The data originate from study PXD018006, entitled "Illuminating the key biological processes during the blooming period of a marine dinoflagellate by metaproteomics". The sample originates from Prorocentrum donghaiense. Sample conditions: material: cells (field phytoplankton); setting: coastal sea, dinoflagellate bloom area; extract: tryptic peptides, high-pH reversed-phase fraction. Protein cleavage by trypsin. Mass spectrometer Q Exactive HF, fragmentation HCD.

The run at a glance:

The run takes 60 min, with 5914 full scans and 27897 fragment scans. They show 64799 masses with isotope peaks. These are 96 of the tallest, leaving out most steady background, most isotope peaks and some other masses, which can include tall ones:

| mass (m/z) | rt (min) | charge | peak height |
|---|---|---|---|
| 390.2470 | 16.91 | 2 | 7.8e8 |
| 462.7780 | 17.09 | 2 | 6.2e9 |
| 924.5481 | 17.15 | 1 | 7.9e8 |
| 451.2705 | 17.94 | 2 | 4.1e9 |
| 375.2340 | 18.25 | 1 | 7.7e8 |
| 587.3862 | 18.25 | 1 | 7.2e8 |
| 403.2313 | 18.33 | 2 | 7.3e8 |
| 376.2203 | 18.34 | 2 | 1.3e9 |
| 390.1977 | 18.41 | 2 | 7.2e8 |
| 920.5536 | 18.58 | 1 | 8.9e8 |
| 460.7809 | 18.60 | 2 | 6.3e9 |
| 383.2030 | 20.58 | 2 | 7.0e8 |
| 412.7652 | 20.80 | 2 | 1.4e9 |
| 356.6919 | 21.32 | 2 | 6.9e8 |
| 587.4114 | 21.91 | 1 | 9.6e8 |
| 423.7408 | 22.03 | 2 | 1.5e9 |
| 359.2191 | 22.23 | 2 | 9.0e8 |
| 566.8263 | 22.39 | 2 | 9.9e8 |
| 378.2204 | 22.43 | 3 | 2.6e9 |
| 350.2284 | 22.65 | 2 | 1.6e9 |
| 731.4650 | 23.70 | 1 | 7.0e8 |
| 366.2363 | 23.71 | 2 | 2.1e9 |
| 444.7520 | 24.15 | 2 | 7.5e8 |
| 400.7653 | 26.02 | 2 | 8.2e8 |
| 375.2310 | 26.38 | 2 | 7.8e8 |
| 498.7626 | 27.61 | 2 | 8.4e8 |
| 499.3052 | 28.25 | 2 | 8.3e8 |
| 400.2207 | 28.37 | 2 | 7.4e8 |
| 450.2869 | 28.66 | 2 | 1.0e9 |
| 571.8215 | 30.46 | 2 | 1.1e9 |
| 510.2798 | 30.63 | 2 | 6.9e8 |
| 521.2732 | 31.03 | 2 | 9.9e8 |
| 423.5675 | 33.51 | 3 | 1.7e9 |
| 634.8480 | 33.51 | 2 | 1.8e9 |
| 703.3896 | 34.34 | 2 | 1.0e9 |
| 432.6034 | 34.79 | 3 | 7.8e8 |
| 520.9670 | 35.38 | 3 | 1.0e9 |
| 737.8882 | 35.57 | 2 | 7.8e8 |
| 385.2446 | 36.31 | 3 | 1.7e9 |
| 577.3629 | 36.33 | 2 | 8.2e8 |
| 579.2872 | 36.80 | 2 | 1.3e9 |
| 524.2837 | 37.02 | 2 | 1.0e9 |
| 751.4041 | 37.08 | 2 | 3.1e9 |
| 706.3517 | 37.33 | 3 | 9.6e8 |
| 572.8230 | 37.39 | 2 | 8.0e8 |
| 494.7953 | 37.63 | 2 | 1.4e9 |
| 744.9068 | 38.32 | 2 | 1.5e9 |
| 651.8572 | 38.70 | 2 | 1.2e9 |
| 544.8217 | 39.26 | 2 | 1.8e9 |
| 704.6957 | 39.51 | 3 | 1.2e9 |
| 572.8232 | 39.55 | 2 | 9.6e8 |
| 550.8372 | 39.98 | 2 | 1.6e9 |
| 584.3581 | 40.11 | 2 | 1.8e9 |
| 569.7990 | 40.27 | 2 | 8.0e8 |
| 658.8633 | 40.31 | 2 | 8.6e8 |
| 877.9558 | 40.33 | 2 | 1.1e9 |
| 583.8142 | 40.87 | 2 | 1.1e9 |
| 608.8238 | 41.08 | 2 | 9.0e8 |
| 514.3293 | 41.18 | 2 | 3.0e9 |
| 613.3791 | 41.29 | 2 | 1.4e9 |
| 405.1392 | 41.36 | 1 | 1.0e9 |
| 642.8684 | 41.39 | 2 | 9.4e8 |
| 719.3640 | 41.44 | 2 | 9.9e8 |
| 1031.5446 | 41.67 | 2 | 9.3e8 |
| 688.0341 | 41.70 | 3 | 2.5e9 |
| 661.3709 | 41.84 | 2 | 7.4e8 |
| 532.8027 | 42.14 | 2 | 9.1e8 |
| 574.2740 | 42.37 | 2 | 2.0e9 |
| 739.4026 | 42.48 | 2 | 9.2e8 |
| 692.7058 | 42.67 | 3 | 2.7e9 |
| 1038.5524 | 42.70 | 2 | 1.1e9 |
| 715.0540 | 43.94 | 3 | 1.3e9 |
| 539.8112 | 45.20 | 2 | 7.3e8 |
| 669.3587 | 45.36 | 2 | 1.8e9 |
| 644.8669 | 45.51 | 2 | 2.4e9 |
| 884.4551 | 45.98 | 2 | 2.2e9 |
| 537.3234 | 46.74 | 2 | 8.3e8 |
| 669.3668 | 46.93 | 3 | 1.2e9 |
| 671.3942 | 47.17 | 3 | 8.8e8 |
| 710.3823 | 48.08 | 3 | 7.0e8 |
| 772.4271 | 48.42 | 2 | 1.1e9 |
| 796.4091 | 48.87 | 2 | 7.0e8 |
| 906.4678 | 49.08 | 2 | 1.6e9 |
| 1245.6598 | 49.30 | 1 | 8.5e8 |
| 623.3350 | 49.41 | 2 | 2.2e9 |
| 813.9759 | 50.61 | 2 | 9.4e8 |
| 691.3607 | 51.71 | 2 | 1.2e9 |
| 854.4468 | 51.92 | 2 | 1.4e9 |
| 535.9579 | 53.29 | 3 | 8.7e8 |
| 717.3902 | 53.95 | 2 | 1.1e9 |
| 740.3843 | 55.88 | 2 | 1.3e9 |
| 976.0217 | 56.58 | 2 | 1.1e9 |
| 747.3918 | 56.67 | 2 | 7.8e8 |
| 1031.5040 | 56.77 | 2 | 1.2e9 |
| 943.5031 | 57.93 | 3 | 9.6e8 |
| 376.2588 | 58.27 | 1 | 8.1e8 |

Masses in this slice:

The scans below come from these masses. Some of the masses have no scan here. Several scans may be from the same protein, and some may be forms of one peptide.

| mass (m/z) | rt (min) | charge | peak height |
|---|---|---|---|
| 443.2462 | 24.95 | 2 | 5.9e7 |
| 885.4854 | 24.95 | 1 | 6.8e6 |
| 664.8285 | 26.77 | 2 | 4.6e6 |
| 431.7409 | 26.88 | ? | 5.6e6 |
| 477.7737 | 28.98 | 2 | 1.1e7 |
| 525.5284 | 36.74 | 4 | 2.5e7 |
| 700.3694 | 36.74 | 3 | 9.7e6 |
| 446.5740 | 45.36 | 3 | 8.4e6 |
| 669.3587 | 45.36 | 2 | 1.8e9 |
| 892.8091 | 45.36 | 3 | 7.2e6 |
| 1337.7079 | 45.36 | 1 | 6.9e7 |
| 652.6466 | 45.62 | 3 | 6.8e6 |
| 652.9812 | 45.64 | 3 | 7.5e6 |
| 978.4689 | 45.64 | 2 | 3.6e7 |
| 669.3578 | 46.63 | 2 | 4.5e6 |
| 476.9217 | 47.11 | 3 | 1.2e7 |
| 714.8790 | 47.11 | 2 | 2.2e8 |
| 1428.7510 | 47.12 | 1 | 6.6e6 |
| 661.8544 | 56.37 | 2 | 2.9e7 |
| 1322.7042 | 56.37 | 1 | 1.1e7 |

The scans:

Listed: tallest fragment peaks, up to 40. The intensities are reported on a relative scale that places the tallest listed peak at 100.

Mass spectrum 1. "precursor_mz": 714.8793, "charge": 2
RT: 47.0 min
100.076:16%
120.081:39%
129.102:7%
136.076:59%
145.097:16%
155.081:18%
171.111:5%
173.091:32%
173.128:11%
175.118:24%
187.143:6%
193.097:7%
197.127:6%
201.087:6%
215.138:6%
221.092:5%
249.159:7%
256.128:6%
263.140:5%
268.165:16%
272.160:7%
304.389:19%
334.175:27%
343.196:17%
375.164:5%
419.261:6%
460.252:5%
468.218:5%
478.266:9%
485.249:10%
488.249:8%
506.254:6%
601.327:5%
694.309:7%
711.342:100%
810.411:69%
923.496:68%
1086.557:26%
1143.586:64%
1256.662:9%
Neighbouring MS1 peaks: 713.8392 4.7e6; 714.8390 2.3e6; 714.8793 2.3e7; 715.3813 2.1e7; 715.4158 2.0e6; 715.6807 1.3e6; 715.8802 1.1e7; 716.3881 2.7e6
Likeliest peptide: ATLGYIVPEYFR
Reliability: 0.99
Competing matches: none
Peaks accounted for: [(175.118, "y1"), (485.249, "y3"), (711.342, "y5"), (810.411, "y6"), (923.496, "y7"), (1086.557, "y8"), (1143.586, "y9"), (1256.662, "y10"), (173.091, "b2"), (343.196, "b4"), (506.254, "b5"), (468.218, "y3-NH3"), (155.081, "b2-H2O"), (268.165, "b3-H2O"), (488.249, "b5-H2O"), (601.327, "b6-H2O"), (145.097, "a2"), (478.266, "a5"), (171.111, "int. LG"), (187.143, "int. TL-CO"), (193.097, "int. GY-CO"), (197.127, "int. VP"), (215.138, "int. TL"), (221.092, "int. GY"), (272.160, "int. TLG"), (334.175, "int. LGY"), (120.081, "imm(F)"), (136.076, "imm(Y)")]

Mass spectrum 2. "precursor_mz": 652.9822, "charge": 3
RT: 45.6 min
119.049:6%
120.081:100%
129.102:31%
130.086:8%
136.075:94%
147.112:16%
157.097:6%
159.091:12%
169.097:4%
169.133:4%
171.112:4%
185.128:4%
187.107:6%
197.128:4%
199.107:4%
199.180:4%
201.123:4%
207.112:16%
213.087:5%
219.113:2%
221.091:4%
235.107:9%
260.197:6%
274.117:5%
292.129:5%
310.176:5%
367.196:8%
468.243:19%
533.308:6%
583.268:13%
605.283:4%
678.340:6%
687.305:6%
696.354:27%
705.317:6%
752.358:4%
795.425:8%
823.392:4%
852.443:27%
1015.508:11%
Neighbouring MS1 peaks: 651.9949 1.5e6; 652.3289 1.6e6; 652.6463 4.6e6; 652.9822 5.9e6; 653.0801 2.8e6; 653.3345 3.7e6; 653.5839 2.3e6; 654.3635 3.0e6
Likeliest peptide: FSVGSGSTFAYGVLDTGYK with an M+1 precursor
Reliability: 0.95
Competing matches: none
Peaks accounted for: [(147.112, "y1"), (310.176, "y2"), (367.196, "y3"), (468.243, "y4"), (583.268, "y5"), (696.354, "y6"), (795.425, "y7"), (852.443, "y8"), (1015.508, "y9"), (235.107, "b2"), (129.102, "y1-H2O"), (130.086, "y1-NH3"), (678.340, "y6-H2O"), (705.317, "b8-H2O"), (207.112, "a2"), (157.097, "int. VG"), (169.097, "int. SV-H2O"), (187.107, "int. SV"), (219.113, "int. FA"), (221.091, "int. YG"), (292.129, "int. AYG"), (120.081, "imm(F)"), (136.075, "imm(Y)")]

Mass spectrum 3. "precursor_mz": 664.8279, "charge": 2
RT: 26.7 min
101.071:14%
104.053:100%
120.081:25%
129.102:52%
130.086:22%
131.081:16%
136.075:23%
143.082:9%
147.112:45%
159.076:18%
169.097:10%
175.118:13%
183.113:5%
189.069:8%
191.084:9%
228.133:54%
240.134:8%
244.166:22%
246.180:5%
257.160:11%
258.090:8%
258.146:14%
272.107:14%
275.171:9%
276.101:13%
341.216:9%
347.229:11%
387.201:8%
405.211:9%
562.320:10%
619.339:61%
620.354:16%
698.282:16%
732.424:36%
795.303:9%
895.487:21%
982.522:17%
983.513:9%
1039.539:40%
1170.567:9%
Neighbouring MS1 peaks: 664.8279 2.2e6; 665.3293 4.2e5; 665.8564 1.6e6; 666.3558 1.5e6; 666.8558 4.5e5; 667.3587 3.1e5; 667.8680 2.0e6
Likeliest peptide: ASMGSYIGSQTVK
Reliability: 0.99
Competing matches: none
Peaks accounted for: [(147.112, "y1"), (246.180, "y2"), (347.229, "y3"), (562.320, "y5"), (619.339, "y6"), (732.424, "y7"), (895.487, "y8"), (982.522, "y9"), (1039.539, "y10"), (1170.567, "y11"), (159.076, "b2"), (129.102, "y1-H2O"), (130.086, "y1-NH3"), (272.107, "b3-H2O"), (131.081, "a2"), (189.069, "int. MG"), (240.134, "int. IGS-H2O"), (258.090, "int. SMG-H2O"), (258.146, "int. IGS"), (276.101, "int. SMG"), (101.071, "imm(Q)"), (104.053, "imm(M)"), (136.075, "imm(Y)")]

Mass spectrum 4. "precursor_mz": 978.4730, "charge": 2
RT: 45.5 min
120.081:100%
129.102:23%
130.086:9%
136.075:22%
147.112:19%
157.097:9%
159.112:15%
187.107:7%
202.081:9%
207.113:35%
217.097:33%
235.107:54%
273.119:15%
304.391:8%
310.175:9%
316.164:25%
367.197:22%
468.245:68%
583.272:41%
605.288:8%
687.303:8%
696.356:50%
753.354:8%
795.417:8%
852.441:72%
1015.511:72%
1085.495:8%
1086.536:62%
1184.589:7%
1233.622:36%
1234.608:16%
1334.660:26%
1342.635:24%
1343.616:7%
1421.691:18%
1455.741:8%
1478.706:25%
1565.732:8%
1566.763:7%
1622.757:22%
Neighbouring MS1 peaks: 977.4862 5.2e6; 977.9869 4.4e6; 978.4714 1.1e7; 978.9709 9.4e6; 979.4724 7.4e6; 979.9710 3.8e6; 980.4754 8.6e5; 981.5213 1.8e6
Likeliest peptide: FSVGSGSTFAYGVLDTGYK
Reliability: 0.99
Competing matches: none
Peaks accounted for: [(147.112, "y1"), (310.175, "y2"), (367.197, "y3"), (468.245, "y4"), (583.272, "y5"), (696.356, "y6"), (795.417, "y7"), (852.441, "y8"), (1015.511, "y9"), (1086.536, "y10"), (1233.622, "y11"), (1334.660, "y12"), (1421.691, "y13"), (1478.706, "y14"), (1565.732, "y15"), (1622.757, "y16"), (235.107, "b2"), (129.102, "y1-H2O"), (130.086, "y1-NH3"), (217.097, "b2-H2O"), (316.164, "b3-H2O"), (207.113, "a2"), (157.097, "int. VG"), (159.112, "int. SV-CO"), (187.107, "int. SV"), (202.081, "int. GSG"), (120.081, "imm(F)"), (136.075, "imm(Y)")]

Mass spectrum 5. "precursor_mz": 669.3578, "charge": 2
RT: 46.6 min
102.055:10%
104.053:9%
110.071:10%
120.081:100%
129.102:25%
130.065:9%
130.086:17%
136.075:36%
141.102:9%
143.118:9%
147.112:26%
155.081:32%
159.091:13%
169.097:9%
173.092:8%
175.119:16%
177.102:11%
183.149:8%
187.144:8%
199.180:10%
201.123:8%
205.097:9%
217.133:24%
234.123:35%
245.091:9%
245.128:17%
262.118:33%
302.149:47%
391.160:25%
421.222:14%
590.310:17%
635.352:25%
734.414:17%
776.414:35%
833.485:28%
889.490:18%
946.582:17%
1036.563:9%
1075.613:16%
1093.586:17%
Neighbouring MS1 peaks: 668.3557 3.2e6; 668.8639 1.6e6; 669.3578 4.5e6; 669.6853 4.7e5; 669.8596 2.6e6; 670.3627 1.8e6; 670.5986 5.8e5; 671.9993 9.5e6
Likeliest peptide: FPGFLSVSENLK
Reliability: 0.99
Competing matches: none
Peaks accounted for: [(147.112, "y1"), (590.310, "y5"), (776.414, "y7"), (889.490, "y8"), (1036.563, "y9"), (1093.586, "y10"), (245.128, "b2"), (302.149, "b3"), (129.102, "y1-H2O"), (130.086, "y1-NH3"), (217.133, "a2"), (155.081, "int. PG"), (177.102, "int. GF-CO"), (201.123, "int. LS"), (205.097, "int. GF"), (102.055, "imm(E)"), (120.081, "imm(F)")]

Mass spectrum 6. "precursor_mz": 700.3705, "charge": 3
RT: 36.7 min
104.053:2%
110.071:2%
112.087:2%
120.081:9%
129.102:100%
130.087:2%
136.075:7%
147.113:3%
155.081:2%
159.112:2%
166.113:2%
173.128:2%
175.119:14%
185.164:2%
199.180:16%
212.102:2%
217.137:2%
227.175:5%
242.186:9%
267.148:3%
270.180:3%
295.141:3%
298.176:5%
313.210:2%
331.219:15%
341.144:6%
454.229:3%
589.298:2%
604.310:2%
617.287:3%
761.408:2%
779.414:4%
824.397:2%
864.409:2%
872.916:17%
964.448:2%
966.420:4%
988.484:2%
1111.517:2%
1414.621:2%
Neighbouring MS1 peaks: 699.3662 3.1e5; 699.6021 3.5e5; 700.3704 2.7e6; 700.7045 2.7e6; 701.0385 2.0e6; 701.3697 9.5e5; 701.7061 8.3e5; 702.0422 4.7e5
Likeliest peptide: LLKPGGELYFSDVYADRR
Reliability: 0.90
Competing matches: none
Peaks accounted for: [(175.119, "y1"), (331.219, "y2"), (166.113, "y2++"), (779.414, "y6"), (824.397, "y14++"), (872.916, "y15++"), (227.175, "b2"), (313.210, "y2-H2O"), (761.408, "y6-H2O"), (964.448, "y8-NH3"), (1111.517, "y9-NH3"), (864.409, "y15-NH3++"), (199.180, "a2"), (212.102, "int. PGG"), (341.144, "int. PGGE"), (454.229, "int. PGGEL"), (617.287, "int. PGGELY"), (112.087, "imm(R-NH3)"), (120.081, "imm(F)"), (136.075, "imm(Y)")]

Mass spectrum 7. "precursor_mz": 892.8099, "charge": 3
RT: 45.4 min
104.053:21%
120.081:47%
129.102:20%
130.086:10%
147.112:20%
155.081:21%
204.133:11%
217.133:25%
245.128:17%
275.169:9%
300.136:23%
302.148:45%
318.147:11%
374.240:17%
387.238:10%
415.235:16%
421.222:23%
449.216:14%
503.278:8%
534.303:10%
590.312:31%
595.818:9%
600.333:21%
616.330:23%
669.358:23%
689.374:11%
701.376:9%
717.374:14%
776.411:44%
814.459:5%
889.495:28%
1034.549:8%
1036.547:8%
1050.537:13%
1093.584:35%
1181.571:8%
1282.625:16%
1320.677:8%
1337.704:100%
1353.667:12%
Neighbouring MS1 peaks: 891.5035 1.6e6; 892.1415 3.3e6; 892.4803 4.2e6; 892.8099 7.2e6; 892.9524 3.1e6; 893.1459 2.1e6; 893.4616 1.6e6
Compared with scan 5, the neutral mass is about 1338.71 Da heavier. Recurring here: scan 5's y1, y5, y7, y8 and y10.
Likeliest peptide: TLGYIVPEYFRFPGFLSVSENLK
Reliability: 0.99
Competing matches: none
Peaks accounted for: [(147.112, "y1"), (374.240, "y3"), (503.278, "y4"), (590.312, "y5"), (689.374, "y6"), (776.411, "y7"), (889.495, "y8"), (1093.584, "y10"), (595.818, "y11++"), (1337.704, "y12"), (669.358, "y12++"), (129.102, "y1-H2O"), (130.086, "y1-NH3"), (1320.677, "y12-NH3"), (155.081, "int. PG"), (217.133, "int. FP-CO"), (245.128, "int. FP"), (302.148, "int. FPG"), (415.235, "int. PGFL"), (449.216, "int. FPGF"), (120.081, "imm(F)")]

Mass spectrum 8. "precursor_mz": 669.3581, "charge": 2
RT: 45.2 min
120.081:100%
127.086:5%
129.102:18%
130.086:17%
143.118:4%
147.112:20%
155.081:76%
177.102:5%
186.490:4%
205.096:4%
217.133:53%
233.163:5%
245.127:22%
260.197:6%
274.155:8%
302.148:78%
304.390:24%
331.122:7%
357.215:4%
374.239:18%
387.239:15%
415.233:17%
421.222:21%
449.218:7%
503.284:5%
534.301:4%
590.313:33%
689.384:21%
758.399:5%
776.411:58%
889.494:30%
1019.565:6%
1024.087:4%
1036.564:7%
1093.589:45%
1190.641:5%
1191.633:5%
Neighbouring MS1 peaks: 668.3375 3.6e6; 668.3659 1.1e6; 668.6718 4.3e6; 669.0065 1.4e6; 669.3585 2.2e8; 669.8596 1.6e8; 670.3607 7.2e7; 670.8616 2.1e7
Same precursor as scan 5. Recurring here: scan 5's b2, b3, y1, y5, y7, y8, y9 and y10.
Likeliest peptide: FPGFLSVSENLK
Reliability: 0.99
Competing matches: none
Peaks accounted for: [(147.112, "y1"), (260.197, "y2"), (374.239, "y3"), (503.284, "y4"), (590.313, "y5"), (689.384, "y6"), (776.411, "y7"), (889.494, "y8"), (1036.564, "y9"), (1093.589, "y10"), (1190.641, "y11"), (245.127, "b2"), (302.148, "b3"), (449.218, "b4"), (129.102, "y1-H2O"), (130.086, "y1-NH3"), (357.215, "y3-NH3"), (758.399, "y7-H2O"), (217.133, "a2"), (274.155, "a3"), (421.222, "a4"), (127.086, "int. PG-CO"), (155.081, "int. PG"), (177.102, "int. GF-CO"), (205.096, "int. GF"), (331.122, "int. SEN"), (415.233, "int. PGFL"), (120.081, "imm(F)")]

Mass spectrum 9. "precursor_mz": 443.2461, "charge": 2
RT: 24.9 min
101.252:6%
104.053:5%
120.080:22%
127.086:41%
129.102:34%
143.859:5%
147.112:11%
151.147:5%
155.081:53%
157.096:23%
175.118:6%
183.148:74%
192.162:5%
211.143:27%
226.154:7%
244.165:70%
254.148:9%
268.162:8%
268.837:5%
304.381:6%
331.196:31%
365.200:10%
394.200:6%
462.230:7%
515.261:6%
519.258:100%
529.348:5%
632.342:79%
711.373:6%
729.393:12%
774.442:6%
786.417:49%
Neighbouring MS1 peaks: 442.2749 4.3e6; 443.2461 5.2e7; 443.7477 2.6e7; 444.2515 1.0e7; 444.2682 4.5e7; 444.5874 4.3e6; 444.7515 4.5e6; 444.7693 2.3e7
Likeliest peptide: VGPLGMSPK
Reliability: 0.99
Competing matches: none
Peaks accounted for: [(147.112, "y1"), (244.165, "y2"), (331.196, "y3"), (519.258, "y5"), (632.342, "y6"), (729.393, "y7"), (365.200, "y7++"), (786.417, "y8"), (157.096, "b2"), (254.148, "b3"), (129.102, "a2"), (226.154, "a3"), (127.086, "int. GP-CO"), (155.081, "int. GP"), (183.148, "int. PL-CO"), (211.143, "int. PL"), (268.162, "int. GPL"), (104.053, "imm(M)")]

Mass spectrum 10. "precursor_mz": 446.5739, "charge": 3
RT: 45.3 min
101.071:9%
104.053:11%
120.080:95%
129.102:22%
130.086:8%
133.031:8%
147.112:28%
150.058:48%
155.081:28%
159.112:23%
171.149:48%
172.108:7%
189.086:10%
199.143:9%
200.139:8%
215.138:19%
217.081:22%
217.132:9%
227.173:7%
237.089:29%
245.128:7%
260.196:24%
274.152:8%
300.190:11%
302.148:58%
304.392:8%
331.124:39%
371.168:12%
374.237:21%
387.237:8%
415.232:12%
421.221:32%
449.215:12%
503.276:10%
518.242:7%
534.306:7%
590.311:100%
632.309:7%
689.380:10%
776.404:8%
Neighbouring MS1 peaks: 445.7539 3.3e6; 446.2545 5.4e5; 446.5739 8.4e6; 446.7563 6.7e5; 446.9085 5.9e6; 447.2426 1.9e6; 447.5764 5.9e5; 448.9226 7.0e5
Same neutral mass as scan 5, at another charge. Recurring here: that scan's b2, b3, y1, y5 and y7.
Likeliest peptide: FPGFLSVSENLK
Reliability: 0.99
Competing matches: none
Peaks accounted for: [(147.112, "y1"), (260.196, "y2"), (374.237, "y3"), (503.276, "y4"), (590.311, "y5"), (689.380, "y6"), (776.404, "y7"), (245.128, "b2"), (302.148, "b3"), (449.215, "b4"), (129.102, "y1-H2O"), (130.086, "y1-NH3"), (217.132, "a2"), (274.152, "a3"), (421.221, "a4"), (155.081, "int. PG"), (189.086, "int. SE-CO"), (217.081, "int. SE"), (300.190, "int. LSV"), (331.124, "int. SEN"), (415.232, "int. PGFL"), (120.080, "imm(F)")]

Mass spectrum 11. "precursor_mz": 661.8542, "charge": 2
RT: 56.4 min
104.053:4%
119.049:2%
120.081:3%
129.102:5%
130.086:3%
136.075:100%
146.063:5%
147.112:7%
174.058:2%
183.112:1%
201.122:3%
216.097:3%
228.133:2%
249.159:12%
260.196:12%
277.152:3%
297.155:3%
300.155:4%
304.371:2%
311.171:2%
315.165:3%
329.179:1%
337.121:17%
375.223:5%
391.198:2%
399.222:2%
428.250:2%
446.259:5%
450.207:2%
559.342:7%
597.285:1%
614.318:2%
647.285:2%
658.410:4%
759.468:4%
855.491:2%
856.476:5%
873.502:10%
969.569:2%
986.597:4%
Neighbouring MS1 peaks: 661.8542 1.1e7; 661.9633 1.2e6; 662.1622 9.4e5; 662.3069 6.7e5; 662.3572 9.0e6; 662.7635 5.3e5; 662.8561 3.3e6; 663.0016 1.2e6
Likeliest peptide: [Acetyl]-MYLNTVLADIK
Reliability: 0.99
Competing matches: none
Peaks accounted for: [(147.112, "y1"), (260.196, "y2"), (375.223, "y3"), (446.259, "y4"), (559.342, "y5"), (658.410, "y6"), (873.502, "y8"), (174.058, "b1"), (337.121, "b2"), (450.207, "b3"), (129.102, "y1-H2O"), (130.086, "y1-NH3"), (428.250, "y4-H2O"), (855.491, "y8-H2O"), (856.476, "y8-NH3"), (647.285, "b5-H2O"), (146.063, "a1"), (183.112, "int. TV-H2O"), (201.122, "int. TV"), (216.097, "int. NT"), (228.133, "int. LN"), (249.159, "int. YL-CO"), (277.152, "int. YL"), (297.155, "int. NTV-H2O"), (300.155, "int. LAD"), (311.171, "int. LNT-H2O"), (315.165, "int. NTV"), (329.179, "int. LNT"), (391.198, "int. YLN"), (399.222, "int. VLAD"), (104.053, "imm(M)"), (136.075, "imm(Y)")]

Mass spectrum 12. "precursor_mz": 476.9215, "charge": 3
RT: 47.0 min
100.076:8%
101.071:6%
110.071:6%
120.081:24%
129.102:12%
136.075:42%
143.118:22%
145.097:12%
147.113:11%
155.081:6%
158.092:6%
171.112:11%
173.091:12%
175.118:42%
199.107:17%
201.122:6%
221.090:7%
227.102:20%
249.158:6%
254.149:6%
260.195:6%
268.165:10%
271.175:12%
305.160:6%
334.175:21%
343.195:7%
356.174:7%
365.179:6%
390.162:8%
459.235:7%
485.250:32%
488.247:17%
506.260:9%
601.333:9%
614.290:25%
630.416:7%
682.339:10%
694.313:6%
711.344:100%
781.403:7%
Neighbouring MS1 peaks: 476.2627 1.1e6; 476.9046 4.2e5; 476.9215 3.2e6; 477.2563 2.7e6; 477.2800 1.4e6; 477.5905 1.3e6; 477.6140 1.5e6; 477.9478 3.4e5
Same neutral mass as scan 1, in a different charge state and at about the same time. The peaks in common include that scan's b2, b4, b5, y1, y3 and y5.
Likeliest peptide: ATLGYIVPEYFR
Reliability: 0.99
Competing matches: none
Peaks accounted for: [(175.118, "y1"), (485.250, "y3"), (614.290, "y4"), (711.344, "y5"), (356.174, "y5++"), (173.091, "b2"), (343.195, "b4"), (506.260, "b5"), (158.092, "y1-NH3"), (305.160, "y2-NH3"), (694.313, "y5-NH3"), (155.081, "b2-H2O"), (268.165, "b3-H2O"), (488.247, "b5-H2O"), (601.333, "b6-H2O"), (145.097, "a2"), (143.118, "int. LG-CO"), (171.112, "int. LG"), (199.107, "int. PE-CO"), (221.090, "int. GY"), (227.102, "int. PE"), (334.175, "int. LGY"), (390.162, "int. PEY"), (120.081, "imm(F)"), (136.075, "imm(Y)")]

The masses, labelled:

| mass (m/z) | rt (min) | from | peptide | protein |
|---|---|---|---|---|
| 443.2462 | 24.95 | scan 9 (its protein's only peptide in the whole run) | VGPLGMSPK | 60S ribosomal protein L12 (A0ABN9VVN1) (rests on one peptide) |
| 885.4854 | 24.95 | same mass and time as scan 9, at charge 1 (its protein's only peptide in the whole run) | VGPLGMSPK | 60S ribosomal protein L12 (A0ABN9VVN1) (rests on one peptide) |
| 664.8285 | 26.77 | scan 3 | ASMGSYIGSQTVK | Proteasome subunit beta (A0ABN9WQM9) |
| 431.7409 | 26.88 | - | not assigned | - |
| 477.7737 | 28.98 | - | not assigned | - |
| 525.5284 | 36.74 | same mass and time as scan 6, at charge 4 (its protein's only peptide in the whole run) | LLKPGGELYFSDVYADRR | Arsenite methyltransferase (A0ABN9TYI6) (rests on one peptide) |
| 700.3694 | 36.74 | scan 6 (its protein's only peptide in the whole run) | LLKPGGELYFSDVYADRR | Arsenite methyltransferase (A0ABN9TYI6) (rests on one peptide) |
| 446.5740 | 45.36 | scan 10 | FPGFLSVSENLK | Uncharacterized protein (A0ABN9SMG1) |
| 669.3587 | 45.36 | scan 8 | FPGFLSVSENLK | Uncharacterized protein (A0ABN9SMG1) |
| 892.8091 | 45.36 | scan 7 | TLGYIVPEYFRFPGFLSVSENLK | Uncharacterized protein (A0ABN9SMG1) |
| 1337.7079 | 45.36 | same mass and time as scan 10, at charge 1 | FPGFLSVSENLK | Uncharacterized protein (A0ABN9SMG1) |
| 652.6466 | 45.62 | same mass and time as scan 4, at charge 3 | FSVGSGSTFAYGVLDTGYK | Proteasome subunit beta (A0ABN9WQM9) |
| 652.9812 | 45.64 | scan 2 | FSVGSGSTFAYGVLDTGYK with an M+1 precursor | Proteasome subunit beta (A0ABN9WQM9) |
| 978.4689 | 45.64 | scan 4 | FSVGSGSTFAYGVLDTGYK | Proteasome subunit beta (A0ABN9WQM9) |
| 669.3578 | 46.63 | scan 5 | FPGFLSVSENLK | Uncharacterized protein (A0ABN9SMG1) |
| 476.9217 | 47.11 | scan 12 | ATLGYIVPEYFR | Uncharacterized protein (A0ABN9SMG1) |
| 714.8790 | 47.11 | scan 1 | ATLGYIVPEYFR | Uncharacterized protein (A0ABN9SMG1) |
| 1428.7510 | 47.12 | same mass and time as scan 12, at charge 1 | ATLGYIVPEYFR | Uncharacterized protein (A0ABN9SMG1) |
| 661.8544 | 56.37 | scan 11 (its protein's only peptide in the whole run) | [Acetyl]-MYLNTVLADIK | Uncharacterized protein (A0ABN9V2C1) (rests on one peptide) |
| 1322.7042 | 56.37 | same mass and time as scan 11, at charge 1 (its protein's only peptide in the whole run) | [Acetyl]-MYLNTVLADIK | Uncharacterized protein (A0ABN9V2C1) (rests on one peptide) |

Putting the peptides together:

- Scans 1, 5, 7, 8, 10 and 12: 3 peptides of Uncharacterized protein (PCOR1329_LOCUS30845, A0ABN9SMG1, Prorocentrum cordatum). These scans cover residues 121-144 of its 432 residues.
- Scans 2, 3 and 4: 2 peptides of Proteasome subunit beta (PCOR1329_LOCUS69665, A0ABN9WQM9, Prorocentrum cordatum). These scans cover residues 88-100 and 194-212 of its 278 residues.